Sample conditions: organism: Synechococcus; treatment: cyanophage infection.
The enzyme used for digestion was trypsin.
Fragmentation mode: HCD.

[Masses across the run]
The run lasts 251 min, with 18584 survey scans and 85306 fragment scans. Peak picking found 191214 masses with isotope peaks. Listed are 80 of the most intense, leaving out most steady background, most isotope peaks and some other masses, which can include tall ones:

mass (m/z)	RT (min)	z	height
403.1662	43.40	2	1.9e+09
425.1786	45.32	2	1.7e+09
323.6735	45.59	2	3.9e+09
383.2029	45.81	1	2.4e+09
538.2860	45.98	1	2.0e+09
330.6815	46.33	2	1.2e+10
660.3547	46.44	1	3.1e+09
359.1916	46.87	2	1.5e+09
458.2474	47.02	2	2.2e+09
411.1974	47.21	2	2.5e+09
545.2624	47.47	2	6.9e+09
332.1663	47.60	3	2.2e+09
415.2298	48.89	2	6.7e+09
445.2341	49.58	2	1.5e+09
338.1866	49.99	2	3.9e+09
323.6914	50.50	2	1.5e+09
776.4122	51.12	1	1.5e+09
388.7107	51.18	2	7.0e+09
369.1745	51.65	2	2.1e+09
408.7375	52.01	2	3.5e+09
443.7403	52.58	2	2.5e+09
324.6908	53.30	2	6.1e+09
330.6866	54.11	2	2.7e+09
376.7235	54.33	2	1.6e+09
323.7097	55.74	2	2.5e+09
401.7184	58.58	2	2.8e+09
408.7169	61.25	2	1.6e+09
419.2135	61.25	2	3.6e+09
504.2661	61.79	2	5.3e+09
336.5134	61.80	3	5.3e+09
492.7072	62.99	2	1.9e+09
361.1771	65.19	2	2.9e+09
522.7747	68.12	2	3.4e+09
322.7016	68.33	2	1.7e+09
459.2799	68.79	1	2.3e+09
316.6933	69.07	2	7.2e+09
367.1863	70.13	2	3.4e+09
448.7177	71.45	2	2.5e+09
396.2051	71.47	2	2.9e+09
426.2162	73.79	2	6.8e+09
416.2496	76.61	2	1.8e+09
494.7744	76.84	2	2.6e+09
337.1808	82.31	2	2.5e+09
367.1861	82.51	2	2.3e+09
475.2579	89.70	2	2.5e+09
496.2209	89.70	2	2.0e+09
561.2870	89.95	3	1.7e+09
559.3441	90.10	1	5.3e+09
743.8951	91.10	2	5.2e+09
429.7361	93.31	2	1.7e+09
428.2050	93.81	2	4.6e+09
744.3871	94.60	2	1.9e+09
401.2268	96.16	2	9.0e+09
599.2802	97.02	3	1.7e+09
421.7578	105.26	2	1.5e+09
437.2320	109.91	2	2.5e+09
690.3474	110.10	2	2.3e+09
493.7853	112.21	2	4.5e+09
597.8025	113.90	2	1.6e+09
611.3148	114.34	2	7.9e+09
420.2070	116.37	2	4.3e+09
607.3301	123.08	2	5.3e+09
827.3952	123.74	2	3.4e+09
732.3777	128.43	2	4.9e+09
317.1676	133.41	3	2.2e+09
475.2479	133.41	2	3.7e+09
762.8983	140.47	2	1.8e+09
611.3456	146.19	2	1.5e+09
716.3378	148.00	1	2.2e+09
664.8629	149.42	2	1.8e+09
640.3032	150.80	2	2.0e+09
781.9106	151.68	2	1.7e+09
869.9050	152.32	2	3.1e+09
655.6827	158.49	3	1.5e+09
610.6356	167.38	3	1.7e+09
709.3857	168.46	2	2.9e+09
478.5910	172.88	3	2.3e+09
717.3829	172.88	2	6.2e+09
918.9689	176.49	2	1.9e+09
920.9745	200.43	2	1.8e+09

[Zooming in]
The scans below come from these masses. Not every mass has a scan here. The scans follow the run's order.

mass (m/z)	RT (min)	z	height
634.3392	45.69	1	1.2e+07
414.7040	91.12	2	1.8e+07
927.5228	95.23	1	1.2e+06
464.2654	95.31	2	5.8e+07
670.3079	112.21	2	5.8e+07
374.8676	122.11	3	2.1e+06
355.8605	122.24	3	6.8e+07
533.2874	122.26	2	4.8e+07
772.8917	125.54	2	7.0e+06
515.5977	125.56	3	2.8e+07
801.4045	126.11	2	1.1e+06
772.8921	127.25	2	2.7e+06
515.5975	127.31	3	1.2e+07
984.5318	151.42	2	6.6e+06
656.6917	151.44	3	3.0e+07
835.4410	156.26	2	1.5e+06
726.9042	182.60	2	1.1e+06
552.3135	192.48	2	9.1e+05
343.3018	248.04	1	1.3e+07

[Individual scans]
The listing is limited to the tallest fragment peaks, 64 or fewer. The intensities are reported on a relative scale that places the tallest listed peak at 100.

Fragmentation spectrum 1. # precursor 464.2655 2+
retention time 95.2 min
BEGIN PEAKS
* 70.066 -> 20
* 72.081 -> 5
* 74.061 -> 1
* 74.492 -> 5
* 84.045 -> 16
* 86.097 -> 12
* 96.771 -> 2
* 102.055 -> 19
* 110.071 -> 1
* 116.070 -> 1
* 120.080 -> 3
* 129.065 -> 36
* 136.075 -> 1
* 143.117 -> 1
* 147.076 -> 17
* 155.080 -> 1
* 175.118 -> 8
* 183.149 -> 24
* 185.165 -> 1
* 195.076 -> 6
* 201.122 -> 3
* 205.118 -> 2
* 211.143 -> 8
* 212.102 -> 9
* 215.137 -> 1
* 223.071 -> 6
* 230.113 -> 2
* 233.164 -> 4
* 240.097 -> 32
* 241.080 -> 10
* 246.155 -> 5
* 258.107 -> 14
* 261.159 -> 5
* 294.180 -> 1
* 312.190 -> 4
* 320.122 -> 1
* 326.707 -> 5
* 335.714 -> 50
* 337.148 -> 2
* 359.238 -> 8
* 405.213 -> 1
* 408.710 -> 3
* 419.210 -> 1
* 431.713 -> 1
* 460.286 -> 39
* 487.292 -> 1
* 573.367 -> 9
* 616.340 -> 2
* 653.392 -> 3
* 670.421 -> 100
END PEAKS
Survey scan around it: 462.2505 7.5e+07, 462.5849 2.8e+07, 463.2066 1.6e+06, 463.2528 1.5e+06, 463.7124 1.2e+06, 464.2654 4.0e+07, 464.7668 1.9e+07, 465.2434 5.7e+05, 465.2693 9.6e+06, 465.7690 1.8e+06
Matched peaks:
y1 +R	175.118
y2 +A	246.155
y3 +L	359.238
y4 +T	460.286
y5 +I	573.367
y6 +P	670.421
y6^2+	335.714
b2 +EQ	258.107
y6-17	653.392
y6-18^2+	326.707
b2-18	240.097
b2-17	241.080
b3-18	337.148
a1	102.055
a2	230.113
internal PI-28	183.149
internal PI	211.143
internal IT	215.137
internal PIT-18	294.180
internal PIT	312.190
imm. P	70.066
imm. T	74.061
imm. E-18	84.045
imm. L/I	86.097
Suggested sequence: EQPITLAR 0.99

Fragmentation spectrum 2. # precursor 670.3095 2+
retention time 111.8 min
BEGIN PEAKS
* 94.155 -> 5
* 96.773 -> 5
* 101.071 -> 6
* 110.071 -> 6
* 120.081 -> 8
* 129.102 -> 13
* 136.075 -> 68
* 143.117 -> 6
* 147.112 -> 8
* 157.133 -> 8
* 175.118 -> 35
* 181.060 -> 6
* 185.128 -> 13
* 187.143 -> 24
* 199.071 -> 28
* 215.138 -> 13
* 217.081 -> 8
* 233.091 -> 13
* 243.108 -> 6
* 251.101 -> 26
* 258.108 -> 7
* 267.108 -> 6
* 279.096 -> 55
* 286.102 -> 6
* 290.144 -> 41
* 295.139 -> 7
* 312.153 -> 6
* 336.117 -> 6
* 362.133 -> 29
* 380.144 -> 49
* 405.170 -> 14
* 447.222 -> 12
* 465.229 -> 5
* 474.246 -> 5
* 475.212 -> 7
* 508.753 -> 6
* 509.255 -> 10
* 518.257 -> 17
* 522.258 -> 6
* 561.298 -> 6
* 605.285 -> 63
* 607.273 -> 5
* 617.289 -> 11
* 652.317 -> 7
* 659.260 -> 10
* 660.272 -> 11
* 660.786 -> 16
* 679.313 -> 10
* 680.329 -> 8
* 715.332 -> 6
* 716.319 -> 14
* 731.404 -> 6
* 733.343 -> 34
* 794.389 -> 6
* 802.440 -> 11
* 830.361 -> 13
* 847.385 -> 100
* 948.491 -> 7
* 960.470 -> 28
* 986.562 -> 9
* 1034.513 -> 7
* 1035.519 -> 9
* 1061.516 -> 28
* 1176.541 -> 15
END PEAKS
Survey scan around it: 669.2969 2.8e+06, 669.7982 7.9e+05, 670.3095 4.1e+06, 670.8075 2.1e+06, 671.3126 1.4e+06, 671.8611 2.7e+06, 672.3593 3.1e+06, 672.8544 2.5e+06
Matched peaks:
y6	733.343
y7 +N	847.385
y8 +L	960.470
y9 +T	1061.516
y10 +D	1176.541
b2 +YD	279.096
b3 +T	380.144
b5 +LN	607.273
y6-18	715.332
y6-17	716.319
y7-17	830.361
y9-18^2+	522.258
b3-18	362.133
b4-18	475.212
a2	251.101
internal TL-28	187.143
internal DT-18	199.071
internal TL	215.138
internal DT	217.081
imm. Q	101.071
imm. Y	136.075
Suggested sequence: YDTLNRSLDDQ 0.98

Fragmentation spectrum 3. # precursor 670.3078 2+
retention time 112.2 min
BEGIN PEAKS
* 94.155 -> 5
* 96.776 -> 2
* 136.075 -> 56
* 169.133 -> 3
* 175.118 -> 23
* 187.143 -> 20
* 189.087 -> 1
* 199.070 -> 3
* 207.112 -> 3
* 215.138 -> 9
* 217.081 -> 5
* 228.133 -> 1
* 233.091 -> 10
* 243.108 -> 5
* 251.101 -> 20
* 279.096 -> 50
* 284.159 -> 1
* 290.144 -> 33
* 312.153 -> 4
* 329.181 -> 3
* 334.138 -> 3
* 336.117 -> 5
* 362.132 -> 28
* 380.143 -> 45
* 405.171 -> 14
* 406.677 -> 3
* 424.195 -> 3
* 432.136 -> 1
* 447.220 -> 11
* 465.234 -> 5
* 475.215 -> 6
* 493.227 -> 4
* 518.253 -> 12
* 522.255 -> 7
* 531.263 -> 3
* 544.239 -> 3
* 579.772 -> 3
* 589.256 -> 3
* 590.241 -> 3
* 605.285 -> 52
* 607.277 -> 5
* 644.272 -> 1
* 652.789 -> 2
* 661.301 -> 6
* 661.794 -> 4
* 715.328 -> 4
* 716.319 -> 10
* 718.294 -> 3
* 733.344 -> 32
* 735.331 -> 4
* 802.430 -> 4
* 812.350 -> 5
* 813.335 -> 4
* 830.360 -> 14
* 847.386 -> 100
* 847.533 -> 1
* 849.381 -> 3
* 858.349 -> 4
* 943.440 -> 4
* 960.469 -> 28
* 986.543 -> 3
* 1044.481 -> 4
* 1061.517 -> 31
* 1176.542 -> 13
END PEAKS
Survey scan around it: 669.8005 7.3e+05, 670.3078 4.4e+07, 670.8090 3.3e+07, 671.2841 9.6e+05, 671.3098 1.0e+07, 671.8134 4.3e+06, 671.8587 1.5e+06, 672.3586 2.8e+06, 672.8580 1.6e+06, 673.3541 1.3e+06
The same precursor as scan 2 and at about the same time. Recurring here: scan 2's b2, b3, y6, y7, y8, y9 and y10.
Matched peaks:
y6	733.344
y7 +N	847.386
y7^2+	424.195
y8 +L	960.469
y9 +T	1061.517
y9^2+	531.263
y10 +D	1176.542
b2 +YD	279.096
b3 +T	380.143
b4 +L	493.227
y6-18	715.328
y6-17	716.319
y7-17	830.360
y8-17	943.440
y9-17	1044.481
y9-18^2+	522.255
y10-18^2+	579.772
b3-18	362.132
b4-18	475.215
b5-18	589.256
b5-17	590.241
a2	251.101
a4	465.234
p-18^2+	661.301
p-17^2+	661.794
internal TL-28	187.143
internal DT-28	189.087
internal DT-18	199.070
internal TL	215.138
internal DT	217.081
internal LN	228.133
internal TLN	329.181
imm. Y	136.075
Suggested sequence: YDTLNRSLDDQ 0.90 / YDTLNSRLDDQ 0.10
These differ by one swap of neighbours.

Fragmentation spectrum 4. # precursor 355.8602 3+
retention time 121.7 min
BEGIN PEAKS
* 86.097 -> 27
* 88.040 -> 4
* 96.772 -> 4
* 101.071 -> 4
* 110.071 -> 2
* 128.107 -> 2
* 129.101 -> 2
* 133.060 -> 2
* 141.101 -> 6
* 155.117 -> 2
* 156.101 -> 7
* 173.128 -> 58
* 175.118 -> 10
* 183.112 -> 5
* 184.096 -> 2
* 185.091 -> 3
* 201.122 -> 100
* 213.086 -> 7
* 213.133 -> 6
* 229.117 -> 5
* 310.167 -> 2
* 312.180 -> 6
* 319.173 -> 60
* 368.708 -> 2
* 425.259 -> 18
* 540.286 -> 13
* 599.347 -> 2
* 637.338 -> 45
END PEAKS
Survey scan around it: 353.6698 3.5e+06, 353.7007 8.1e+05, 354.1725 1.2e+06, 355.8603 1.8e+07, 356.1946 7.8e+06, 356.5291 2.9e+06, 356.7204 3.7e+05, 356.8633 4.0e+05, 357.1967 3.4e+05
Matched peaks:
y1 +R	175.118
y2 +H	312.180
y3 +I	425.259
y3^2+	213.133
y4 +D	540.286
y5 +P	637.338
y5^2+	319.173
y6^2+ +V	368.708
b2 +DI	229.117
y5-18^2+	310.167
a1	88.040
a2	201.122
internal PD-28	185.091
internal PD	213.086
imm. L/I	86.097
imm. H	110.071
Suggested sequence: DITVPDIHR 0.99

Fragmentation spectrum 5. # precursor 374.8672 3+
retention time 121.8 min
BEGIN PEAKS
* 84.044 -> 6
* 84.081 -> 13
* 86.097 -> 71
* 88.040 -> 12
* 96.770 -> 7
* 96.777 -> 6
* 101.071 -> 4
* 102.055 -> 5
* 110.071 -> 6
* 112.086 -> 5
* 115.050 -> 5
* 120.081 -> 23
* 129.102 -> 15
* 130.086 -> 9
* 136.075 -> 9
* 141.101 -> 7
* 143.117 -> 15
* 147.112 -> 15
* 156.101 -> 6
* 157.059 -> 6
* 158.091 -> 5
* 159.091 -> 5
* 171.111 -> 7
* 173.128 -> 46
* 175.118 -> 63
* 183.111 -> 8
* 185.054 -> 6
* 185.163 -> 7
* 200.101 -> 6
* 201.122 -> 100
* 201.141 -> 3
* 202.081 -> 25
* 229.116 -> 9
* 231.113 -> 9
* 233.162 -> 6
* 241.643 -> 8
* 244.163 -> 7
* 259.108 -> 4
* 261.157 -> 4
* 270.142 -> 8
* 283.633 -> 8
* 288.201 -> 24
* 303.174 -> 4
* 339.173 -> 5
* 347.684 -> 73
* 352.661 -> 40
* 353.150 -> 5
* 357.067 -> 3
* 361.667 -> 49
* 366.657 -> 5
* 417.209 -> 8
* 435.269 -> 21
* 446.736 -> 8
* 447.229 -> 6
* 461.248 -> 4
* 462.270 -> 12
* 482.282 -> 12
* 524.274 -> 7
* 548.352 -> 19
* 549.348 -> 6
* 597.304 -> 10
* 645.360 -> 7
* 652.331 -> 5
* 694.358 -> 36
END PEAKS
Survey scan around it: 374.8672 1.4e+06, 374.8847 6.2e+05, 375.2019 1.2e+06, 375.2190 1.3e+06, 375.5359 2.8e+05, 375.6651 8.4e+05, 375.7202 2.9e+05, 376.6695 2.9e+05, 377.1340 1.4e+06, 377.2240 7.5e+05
Relative to scan 4, this peptide measures about 57.02 Da heavier. Shared peaks include that scan's b2 and y1. Shifted by that mass, divided by the ion's charge: that scan's y3 to 482.282, y3^2+ to 241.643, y4 to 597.304, y5 to 694.358, y5^2+ to 347.684.
Matched peaks:
y1 +R	175.118
y3 +IH(cam)	482.282
y3^2+	241.643
y4 +D	597.304
y5 +P	694.358
y5^2+	347.684
b2 +DI	229.116
y1-17	158.091
y5-17^2+	339.173
a1	88.040
a2	201.122
imm. L/I	86.097
imm. H	110.071
imm. R-17	112.086
Suggested sequence: DITVPDIH(cam)R 0.65

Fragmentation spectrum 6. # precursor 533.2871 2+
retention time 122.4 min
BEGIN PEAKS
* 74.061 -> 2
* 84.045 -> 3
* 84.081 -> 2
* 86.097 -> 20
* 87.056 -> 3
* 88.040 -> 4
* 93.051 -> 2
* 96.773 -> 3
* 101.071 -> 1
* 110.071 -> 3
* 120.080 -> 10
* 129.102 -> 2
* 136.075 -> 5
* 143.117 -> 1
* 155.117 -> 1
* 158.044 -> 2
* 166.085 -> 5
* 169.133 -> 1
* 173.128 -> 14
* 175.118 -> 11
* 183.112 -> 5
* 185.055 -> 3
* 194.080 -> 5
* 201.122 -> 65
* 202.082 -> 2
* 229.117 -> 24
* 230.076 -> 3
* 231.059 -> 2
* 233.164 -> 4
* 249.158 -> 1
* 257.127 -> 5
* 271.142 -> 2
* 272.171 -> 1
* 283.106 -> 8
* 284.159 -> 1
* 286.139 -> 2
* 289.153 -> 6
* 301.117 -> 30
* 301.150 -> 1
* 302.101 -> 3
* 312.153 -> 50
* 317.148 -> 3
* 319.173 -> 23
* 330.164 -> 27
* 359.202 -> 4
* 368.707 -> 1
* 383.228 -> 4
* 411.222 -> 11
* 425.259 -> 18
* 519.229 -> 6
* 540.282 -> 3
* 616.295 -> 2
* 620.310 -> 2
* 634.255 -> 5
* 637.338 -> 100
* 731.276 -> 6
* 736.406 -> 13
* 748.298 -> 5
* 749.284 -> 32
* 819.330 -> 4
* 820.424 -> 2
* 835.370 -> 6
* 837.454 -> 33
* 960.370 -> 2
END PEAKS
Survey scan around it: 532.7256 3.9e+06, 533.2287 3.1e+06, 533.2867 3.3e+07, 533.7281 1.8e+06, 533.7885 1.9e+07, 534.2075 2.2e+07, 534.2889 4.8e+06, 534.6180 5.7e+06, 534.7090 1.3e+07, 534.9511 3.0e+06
Same neutral mass as scan 4, at another charge. Shared peaks include that scan's b2, y1, y3, y4, y5, y5^2+ and y6^2+.
Matched peaks:
y1 +R	175.118
y3 +IH	425.259
y4 +D	540.282
y5 +P	637.338
y5^2+	319.173
y6 +V	736.406
y6^2+	368.707
y7 +T	837.454
b2 +DI	229.117
b3 +T	330.164
y5-17	620.310
y7-17	820.424
b3-18	312.153
b4-18	411.222
a1	88.040
a2	201.122
imm. T	74.061
imm. L/I	86.097
imm. H	110.071
Suggested sequence: DITVPDIHR 0.99

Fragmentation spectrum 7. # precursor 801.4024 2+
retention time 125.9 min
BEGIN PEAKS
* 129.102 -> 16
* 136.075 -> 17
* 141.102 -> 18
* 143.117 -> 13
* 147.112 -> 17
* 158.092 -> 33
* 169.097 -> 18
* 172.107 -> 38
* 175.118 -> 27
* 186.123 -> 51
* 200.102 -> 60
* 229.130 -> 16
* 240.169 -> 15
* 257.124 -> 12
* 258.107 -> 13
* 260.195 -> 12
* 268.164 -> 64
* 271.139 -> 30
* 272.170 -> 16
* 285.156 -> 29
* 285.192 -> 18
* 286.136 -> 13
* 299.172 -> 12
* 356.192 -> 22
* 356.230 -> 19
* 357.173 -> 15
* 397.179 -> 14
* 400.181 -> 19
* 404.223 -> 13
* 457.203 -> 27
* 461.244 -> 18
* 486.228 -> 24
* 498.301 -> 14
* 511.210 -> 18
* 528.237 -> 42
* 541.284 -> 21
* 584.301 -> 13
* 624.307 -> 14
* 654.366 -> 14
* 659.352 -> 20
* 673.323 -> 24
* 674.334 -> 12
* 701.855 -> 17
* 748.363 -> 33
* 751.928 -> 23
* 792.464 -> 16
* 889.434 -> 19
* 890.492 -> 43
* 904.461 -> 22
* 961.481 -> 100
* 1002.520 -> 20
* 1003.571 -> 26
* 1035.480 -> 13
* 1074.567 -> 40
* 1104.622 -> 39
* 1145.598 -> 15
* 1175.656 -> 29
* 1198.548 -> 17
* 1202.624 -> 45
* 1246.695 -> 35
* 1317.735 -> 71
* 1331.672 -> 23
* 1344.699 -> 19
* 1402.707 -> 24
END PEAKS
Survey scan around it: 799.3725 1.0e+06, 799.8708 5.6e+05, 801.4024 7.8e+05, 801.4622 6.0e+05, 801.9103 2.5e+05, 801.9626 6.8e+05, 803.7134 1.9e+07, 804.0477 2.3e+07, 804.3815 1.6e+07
Matched peaks:
y1 +R	175.118
y4 +TGA	404.223
y5 +H	541.284
y6 +I	654.366
y8 +SY	904.461
y9 +G	961.481
y10 +I	1074.567
y11 +A	1145.598
y12 +G	1202.624
y13 +E	1331.672
y14 +A	1402.707
y14^2+	701.855
b2 +(cam)-AA	200.102
b3 +A	271.139
b4 +E	400.181
b5 +G	457.203
b6 +A	528.237
y1-17	158.092
y2-17	229.130
a2	172.107
internal AEG	258.107
internal GAIG	299.172
imm. Y	136.075
Suggested sequence: (cam)-AAAEGAIGSYIHTGAR 0.70

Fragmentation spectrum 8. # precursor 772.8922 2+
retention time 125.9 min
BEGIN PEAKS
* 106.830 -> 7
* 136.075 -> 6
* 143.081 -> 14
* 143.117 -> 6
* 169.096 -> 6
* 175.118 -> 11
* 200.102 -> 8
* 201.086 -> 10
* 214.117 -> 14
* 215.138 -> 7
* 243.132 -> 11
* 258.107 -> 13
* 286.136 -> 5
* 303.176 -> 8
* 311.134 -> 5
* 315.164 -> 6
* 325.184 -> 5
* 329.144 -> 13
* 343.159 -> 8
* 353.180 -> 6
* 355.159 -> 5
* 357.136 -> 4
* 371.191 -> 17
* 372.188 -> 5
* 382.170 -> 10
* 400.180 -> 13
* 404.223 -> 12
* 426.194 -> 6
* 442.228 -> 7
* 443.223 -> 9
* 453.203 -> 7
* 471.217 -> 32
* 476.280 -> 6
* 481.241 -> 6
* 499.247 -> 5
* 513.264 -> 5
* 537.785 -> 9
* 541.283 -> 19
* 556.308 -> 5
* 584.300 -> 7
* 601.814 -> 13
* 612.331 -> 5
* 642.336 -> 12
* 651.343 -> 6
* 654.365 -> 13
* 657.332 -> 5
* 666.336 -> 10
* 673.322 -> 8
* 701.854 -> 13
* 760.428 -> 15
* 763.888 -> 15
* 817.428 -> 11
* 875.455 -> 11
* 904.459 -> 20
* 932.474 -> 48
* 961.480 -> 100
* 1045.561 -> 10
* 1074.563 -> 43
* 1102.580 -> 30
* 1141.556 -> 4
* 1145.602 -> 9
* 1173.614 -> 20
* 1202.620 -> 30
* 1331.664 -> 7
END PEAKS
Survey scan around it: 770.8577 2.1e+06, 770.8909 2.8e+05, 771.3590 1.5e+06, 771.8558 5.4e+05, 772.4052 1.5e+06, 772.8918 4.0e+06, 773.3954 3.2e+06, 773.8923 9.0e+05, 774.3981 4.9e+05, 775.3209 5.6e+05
Matched peaks:
y1 +R	175.118
y3 +GA	303.176
y4 +T	404.223
y5 +H	541.283
y6 +I	654.365
y7 +Y	817.428
y8 +S	904.459
y9 +G	961.480
y9^2+	481.241
y10 +I	1074.563
y10^2+	537.785
y11 +A	1145.602
y12 +G	1202.620
y12^2+	601.814
y13 +E	1331.664
y13^2+	666.336
y14^2+ +A	701.854
b2 +AA	143.081
b3 +A	214.117
b4 +E	343.159
b5 +G	400.180
b6 +A	471.217
b7 +I	584.300
b12	1141.556
y13-18^2+	657.332
b5-18	382.170
b6-18	453.203
a4	315.164
a5	372.188
a6	443.223
a7	556.308
p-18^2+	763.888
internal AE	201.086
internal AEG	258.107
internal AAEG	329.144
internal EGAI	371.191
imm. Y	136.075
Suggested sequence: AAAEGAIGSYIHTGAR 0.99

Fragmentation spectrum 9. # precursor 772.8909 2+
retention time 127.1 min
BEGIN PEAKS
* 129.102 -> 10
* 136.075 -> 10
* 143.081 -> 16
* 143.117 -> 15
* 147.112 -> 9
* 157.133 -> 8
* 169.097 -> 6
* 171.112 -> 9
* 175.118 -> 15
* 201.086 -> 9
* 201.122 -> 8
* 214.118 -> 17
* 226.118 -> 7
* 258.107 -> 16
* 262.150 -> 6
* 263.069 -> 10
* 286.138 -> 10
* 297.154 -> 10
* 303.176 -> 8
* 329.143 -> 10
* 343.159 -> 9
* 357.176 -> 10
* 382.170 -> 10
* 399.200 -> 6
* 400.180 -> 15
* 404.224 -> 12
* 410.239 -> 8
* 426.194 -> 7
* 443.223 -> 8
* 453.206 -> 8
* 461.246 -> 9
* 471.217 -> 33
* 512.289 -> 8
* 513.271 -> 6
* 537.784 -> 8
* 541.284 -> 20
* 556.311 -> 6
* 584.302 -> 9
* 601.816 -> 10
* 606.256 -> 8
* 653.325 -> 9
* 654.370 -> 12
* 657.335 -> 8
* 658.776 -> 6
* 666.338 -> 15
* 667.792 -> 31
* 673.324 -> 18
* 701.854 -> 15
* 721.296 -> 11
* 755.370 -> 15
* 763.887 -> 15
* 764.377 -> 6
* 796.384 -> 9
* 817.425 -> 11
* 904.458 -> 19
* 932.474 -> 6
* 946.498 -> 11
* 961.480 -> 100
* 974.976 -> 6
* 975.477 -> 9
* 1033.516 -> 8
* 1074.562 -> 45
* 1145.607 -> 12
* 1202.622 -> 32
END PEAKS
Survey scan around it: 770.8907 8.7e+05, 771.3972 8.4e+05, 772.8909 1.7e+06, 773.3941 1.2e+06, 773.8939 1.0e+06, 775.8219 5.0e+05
The same precursor as scan 8. Shared peaks include that scan's y9, y10, y10^2+, y11, y12, y12^2+, y13^2+ and y14^2+.
Matched peaks:
y1 +R	175.118
y3 +GA	303.176
y4 +T	404.224
y5 +H	541.284
y6 +I	654.370
y7 +Y	817.425
y8 +S	904.458
y9 +G	961.480
y10 +I	1074.562
y10^2+	537.784
y11 +A	1145.607
y12 +G	1202.622
y12^2+	601.816
y13^2+ +E	666.338
y14^2+ +A	701.854
b2 +AA	143.081
b3 +A	214.118
b4 +E	343.159
b5 +G	400.180
b6 +A	471.217
b7 +I	584.302
y13-18^2+	657.335
b5-18	382.170
b6-18	453.206
a6	443.223
p-18^2+	763.887
p-17^2+	764.377
internal IG-28	143.117
internal IG	171.112
internal AE	201.086
internal AEG	258.107
internal AAEG	329.143
imm. Y	136.075
Suggested sequence: AAAEGAIGSYIHTGAR 0.99

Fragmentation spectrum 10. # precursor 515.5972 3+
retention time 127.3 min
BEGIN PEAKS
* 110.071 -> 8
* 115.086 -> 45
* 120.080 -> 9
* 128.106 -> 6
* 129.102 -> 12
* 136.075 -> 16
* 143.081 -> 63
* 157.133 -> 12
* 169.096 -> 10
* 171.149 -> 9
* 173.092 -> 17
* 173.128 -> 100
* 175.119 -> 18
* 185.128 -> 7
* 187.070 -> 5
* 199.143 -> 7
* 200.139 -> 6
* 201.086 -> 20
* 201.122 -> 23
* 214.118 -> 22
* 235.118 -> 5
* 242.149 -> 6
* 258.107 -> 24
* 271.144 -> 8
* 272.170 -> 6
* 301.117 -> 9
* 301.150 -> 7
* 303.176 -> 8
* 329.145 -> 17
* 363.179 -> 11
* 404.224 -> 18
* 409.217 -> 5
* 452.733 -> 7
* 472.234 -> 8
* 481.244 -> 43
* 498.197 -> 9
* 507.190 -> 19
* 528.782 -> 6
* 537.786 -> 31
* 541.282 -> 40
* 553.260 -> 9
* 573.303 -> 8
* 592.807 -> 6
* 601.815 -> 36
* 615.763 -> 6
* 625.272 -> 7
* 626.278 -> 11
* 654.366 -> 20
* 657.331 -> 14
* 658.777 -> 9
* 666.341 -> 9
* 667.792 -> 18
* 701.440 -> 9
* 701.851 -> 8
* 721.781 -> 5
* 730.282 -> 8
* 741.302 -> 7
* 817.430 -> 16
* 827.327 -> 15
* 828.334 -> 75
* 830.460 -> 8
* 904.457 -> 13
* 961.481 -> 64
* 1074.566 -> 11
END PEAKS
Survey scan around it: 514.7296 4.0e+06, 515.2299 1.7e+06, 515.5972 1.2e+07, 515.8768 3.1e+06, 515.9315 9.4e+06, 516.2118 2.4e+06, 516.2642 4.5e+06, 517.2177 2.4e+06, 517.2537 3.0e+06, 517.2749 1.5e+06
The same neutral mass as scan 8, in a different charge state. The peaks in common include scan 8's y8, y9, y9^2+, y10, y10^2+, y12^2+, y13^2+ and y14^2+.
Matched peaks:
y1 +R	175.119
y3 +GA	303.176
y4 +T	404.224
y5 +H	541.282
y5^2+	271.144
y6 +I	654.366
y7 +Y	817.430
y7^2+	409.217
y8 +S	904.457
y8^2+	452.733
y9 +G	961.481
y9^2+	481.244
y10 +I	1074.566
y10^2+	537.786
y11^2+ +A	573.303
y12^2+ +G	601.815
y13^2+ +E	666.341
y14^2+ +A	701.851
b2 +AA	143.081
b3 +A	214.118
y9-18^2+	472.234
y10-18^2+	528.782
y12-18^2+	592.807
y13-18^2+	657.331
a2	115.086
internal AI-28	157.133
internal AE-28	173.092
internal AI	185.128
internal EG	187.070
internal AE	201.086
internal GAI	242.149
internal AEG	258.107
internal AAEG	329.145
imm. H	110.071
imm. Y	136.075
Suggested sequence: AAAEGAIGSYIHTGAR 0.99

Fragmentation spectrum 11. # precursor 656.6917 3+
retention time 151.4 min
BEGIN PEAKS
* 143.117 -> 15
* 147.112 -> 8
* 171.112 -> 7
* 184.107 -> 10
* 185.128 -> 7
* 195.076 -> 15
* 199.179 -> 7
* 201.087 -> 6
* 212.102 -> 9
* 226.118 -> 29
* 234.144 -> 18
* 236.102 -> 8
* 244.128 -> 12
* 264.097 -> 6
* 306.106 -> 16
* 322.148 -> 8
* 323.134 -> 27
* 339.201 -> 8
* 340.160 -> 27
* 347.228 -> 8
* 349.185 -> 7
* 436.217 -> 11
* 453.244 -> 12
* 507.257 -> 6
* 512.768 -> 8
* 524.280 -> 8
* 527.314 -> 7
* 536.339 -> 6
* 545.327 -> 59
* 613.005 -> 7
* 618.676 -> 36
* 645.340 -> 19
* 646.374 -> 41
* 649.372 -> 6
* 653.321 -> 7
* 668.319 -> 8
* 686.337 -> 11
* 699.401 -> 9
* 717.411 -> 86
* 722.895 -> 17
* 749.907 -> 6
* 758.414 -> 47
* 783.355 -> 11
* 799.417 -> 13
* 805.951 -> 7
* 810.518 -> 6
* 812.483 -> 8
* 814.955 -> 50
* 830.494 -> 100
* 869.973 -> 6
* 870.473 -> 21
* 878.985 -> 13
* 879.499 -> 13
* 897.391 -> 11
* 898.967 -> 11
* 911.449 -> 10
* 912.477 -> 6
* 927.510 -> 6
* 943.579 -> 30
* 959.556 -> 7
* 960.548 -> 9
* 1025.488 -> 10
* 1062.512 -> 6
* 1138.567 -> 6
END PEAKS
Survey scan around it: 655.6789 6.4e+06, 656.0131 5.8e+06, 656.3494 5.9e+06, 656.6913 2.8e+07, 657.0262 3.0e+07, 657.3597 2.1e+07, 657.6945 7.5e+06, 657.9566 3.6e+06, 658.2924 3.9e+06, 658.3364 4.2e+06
Matched peaks:
y1 +K	147.112
y2 +S	234.144
y3 +L	347.228
y5 +PT	545.327
y6 +T	646.374
y7 +A	717.411
y8 +L	830.494
y9 +I	943.579
y10^2+ +K	536.339
y13^2+ +EED	722.895
y14^2+ +A	758.414
y15^2+ +L	814.955
y16^2+ +Q	878.985
y17^2+ +P	927.510
y17^3+	618.676
b2 +NP	212.102
b3 +Q	340.160
b4 +L	453.244
b5 +A	524.280
b6 +E	653.321
b8 +ED	897.391
b9 +K	1025.488
b10 +I	1138.567
y5-18	527.314
y7-18	699.401
y8-18	812.483
y12-18^2+	649.372
y14-17^2+	749.907
y15-18^2+	805.951
y16-18^2+	869.973
y16-17^2+	870.473
b2-17	195.076
b3-18	322.148
b3-17	323.134
b4-17	436.217
b5-17	507.257
a2	184.107
internal LA	185.128
internal AE	201.087
internal PQ	226.118
internal DK	244.128
internal PQL	339.201
internal PQLAEE	668.319
Suggested sequence: NPQLAEEDKILATPTLSK 0.99

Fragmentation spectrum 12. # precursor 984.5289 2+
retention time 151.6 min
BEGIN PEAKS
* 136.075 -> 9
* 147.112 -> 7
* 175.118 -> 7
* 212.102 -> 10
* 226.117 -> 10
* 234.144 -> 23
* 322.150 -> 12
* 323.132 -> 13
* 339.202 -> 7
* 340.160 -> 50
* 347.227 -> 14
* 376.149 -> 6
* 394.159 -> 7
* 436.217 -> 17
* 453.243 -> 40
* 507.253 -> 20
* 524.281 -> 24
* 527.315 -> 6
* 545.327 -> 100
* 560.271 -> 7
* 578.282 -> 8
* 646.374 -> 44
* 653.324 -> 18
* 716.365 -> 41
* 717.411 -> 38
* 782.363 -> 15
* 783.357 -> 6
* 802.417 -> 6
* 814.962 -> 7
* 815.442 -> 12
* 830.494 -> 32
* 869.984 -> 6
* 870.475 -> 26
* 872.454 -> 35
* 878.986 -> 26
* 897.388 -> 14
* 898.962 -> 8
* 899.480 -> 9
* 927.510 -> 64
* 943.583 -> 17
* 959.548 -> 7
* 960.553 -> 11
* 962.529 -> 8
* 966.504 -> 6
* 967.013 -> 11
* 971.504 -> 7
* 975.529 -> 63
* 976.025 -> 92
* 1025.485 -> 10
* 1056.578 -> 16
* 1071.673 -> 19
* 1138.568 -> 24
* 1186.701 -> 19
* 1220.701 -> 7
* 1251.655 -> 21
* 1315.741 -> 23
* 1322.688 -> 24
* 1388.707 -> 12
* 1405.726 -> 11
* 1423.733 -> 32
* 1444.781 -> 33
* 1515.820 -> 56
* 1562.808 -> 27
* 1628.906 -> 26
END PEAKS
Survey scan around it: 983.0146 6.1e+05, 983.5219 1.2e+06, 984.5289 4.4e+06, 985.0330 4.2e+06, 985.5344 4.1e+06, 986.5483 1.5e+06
The same neutral mass as scan 11, in a different charge state and at about the same time. The peaks in common include that scan's y5, y6, y7, y8, y9, y15^2+, y16^2+ and y17^2+.
Matched peaks:
y1 +K	147.112
y2 +S	234.144
y3 +L	347.227
y5 +PT	545.327
y6 +T	646.374
y7 +A	717.411
y8 +L	830.494
y9 +I	943.583
y10 +K	1071.673
y11 +D	1186.701
y12 +E	1315.741
y13 +E	1444.781
y14 +A	1515.820
y15 +L	1628.906
y15^2+	814.962
y16^2+ +Q	878.986
y17^2+ +P	927.510
b2 +NP	212.102
b3 +Q	340.160
b4 +L	453.243
b5 +A	524.281
b6 +E	653.324
b7 +E	782.363
b8 +D	897.388
b9 +K	1025.485
b10 +I	1138.568
b11 +L	1251.655
b12 +A	1322.688
b13 +T	1423.733
y5-18	527.315
y16-18^2+	869.984
y16-17^2+	870.475
b3-18	322.150
b3-17	323.132
b4-17	436.217
b5-17	507.253
b13-18	1405.726
b15-18^2+	802.417
p-18^2+	975.529
p-17^2+	976.025
internal PQ	226.117
internal PQL	339.202
Suggested sequence: NPQLAEEDKILATPTLSK 0.90

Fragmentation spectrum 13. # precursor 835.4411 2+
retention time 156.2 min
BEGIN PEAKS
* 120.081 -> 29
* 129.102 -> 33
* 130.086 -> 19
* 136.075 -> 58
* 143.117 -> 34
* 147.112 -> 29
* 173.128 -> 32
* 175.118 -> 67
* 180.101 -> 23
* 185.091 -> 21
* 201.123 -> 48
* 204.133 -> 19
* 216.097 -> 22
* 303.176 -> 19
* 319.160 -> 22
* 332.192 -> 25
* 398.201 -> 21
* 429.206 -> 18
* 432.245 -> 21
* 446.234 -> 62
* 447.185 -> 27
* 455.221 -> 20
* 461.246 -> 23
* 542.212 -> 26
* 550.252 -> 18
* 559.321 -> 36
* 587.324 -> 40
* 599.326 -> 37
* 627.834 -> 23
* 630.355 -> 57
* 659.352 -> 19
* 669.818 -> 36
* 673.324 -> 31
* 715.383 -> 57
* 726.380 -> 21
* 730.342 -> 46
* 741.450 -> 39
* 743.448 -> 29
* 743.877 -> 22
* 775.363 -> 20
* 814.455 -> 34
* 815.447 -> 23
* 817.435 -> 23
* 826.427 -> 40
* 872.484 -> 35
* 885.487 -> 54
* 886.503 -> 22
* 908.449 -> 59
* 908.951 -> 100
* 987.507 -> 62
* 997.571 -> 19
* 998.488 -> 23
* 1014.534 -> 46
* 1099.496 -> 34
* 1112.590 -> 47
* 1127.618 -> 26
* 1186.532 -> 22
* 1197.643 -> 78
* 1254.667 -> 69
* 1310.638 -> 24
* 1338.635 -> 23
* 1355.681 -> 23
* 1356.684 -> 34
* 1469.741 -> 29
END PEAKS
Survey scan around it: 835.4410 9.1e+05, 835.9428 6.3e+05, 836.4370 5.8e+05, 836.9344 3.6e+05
Matched peaks:
y1 +K	147.112
y3 +GQ	332.192
y4 +N	446.234
y5 +I	559.321
y6 +A	630.355
y8 +EL	872.484
y9 +D	987.507
y11 +PL	1197.643
y11^2+	599.326
y12 +G	1254.667
y12^2+	627.834
b2 +VT	201.123
y1-18	129.102
y1-17	130.086
y4-17	429.206
y15-18^2+	726.380
b5-18	398.201
b6-18	455.221
a2	173.128
p-18^2+	826.427
internal TGG	216.097
Suggested sequence: VTGGTGPLDELAINGQK 0.99

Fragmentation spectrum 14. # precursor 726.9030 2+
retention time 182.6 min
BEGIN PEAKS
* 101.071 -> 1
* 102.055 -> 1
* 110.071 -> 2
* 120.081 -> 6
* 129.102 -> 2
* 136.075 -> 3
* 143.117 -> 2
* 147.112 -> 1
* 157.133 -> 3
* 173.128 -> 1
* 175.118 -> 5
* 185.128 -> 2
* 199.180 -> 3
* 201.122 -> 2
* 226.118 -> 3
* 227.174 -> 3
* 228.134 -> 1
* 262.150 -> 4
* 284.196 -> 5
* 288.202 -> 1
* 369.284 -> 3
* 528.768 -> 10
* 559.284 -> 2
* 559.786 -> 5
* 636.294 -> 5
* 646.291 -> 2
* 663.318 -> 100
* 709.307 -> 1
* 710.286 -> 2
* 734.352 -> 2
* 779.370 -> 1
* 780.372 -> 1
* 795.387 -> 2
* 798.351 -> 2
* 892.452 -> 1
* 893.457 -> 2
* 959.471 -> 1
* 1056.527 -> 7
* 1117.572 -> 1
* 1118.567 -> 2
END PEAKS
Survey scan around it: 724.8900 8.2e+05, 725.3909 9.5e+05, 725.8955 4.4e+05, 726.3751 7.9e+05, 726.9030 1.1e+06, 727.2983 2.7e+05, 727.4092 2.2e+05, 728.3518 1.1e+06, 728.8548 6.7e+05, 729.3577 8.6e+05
Matched peaks: nothing assigned
Suggested sequence: no confident match

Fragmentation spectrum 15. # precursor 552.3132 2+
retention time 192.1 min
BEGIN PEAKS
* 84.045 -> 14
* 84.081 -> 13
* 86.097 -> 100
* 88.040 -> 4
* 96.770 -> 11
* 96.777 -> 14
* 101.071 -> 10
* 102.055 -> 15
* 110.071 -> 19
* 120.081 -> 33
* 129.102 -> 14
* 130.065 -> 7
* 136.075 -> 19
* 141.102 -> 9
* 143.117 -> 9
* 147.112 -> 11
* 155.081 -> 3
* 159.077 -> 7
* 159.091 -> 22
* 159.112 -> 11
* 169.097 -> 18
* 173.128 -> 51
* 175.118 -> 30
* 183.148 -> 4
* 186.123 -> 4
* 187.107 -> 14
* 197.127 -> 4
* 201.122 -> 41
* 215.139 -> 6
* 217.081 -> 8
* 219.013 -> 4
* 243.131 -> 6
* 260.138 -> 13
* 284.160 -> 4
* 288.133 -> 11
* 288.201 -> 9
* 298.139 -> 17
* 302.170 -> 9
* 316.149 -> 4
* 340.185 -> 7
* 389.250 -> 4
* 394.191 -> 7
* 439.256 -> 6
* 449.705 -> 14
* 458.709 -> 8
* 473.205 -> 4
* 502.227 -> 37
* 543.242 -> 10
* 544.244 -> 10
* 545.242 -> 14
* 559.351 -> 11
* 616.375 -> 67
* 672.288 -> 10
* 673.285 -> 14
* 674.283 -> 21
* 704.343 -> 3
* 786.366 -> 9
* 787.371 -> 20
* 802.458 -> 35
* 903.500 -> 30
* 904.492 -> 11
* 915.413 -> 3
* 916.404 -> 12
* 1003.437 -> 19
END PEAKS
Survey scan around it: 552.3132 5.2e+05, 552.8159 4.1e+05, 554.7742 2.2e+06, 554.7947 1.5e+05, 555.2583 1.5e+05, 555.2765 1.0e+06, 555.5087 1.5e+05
Matched peaks:
y1 +R	175.118
y2 +L	288.201
y3 +T	389.250
y5 +GI	559.351
y6 +G	616.375
y7 +W	802.458
y8 +T	903.500
b2 +SL	201.122
b3 +T	302.170
b3-18	284.160
a2	173.128
internal LT-18	197.127
internal LT	215.139
internal TW-28	260.138
internal TW	288.133
imm. L/I	86.097
imm. W	159.091
Suggested sequence: SLTWGGITLR 0.99

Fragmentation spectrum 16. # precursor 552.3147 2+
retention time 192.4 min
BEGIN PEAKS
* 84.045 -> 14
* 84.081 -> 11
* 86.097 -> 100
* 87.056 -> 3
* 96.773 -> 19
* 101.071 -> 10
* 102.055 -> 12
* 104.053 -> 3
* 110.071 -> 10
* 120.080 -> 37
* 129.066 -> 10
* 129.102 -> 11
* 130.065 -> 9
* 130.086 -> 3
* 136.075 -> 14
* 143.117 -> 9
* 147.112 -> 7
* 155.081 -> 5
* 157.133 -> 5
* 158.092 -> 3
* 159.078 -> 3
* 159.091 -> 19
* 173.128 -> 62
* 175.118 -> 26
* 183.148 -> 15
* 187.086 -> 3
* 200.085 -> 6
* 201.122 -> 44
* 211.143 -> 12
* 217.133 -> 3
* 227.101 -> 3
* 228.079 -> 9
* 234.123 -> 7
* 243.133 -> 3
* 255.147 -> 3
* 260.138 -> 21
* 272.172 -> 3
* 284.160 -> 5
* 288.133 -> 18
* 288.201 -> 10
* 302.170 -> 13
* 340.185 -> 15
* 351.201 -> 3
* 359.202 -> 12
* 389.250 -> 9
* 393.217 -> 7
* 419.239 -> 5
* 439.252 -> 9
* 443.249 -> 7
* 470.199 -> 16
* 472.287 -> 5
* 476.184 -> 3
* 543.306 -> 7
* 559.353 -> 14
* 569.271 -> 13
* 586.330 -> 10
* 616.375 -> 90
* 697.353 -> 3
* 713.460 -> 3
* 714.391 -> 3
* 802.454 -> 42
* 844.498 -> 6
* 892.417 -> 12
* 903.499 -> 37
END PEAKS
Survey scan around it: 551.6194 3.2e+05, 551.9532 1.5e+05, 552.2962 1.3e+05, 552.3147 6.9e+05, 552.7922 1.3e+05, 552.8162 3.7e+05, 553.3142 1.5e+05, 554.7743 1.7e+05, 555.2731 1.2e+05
Same precursor as scan 15 and at about the same time. The peaks in common include scan 15's b3, y1, y2, y3, y5, y6, y7 and y8.
Matched peaks:
y1 +R	175.118
y2 +L	288.201
y3 +T	389.250
y5 +GI	559.353
y6 +G	616.375
y7 +W	802.454
y8 +T	903.499
b2 +SL	201.122
b3 +T	302.170
y1-17	158.092
y7-17^2+	393.217
y8-18^2+	443.249
b3-18	284.160
a2	173.128
p-18^2+	543.306
internal TW-28	260.138
internal TW	288.133
imm. L/I	86.097
imm. W	159.091
Suggested sequence: SLTWGGITLR 0.99

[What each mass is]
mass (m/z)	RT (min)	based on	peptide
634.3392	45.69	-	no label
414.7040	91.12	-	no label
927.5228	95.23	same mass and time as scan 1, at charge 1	EQPITLAR
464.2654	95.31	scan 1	EQPITLAR
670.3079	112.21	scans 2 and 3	YDTLNRSLDDQ
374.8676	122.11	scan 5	DITVPDIH(cam)R (uncertain)
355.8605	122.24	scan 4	DITVPDIHR
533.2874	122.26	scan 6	DITVPDIHR
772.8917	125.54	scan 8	AAAEGAIGSYIHTGAR
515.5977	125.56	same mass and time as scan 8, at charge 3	AAAEGAIGSYIHTGAR
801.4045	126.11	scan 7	(cam)-AAAEGAIGSYIHTGAR (uncertain)
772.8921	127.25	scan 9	AAAEGAIGSYIHTGAR
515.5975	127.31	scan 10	AAAEGAIGSYIHTGAR
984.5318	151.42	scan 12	NPQLAEEDKILATPTLSK
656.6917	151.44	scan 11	NPQLAEEDKILATPTLSK
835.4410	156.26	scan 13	VTGGTGPLDELAINGQK
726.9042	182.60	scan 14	no label
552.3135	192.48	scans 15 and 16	SLTWGGITLR
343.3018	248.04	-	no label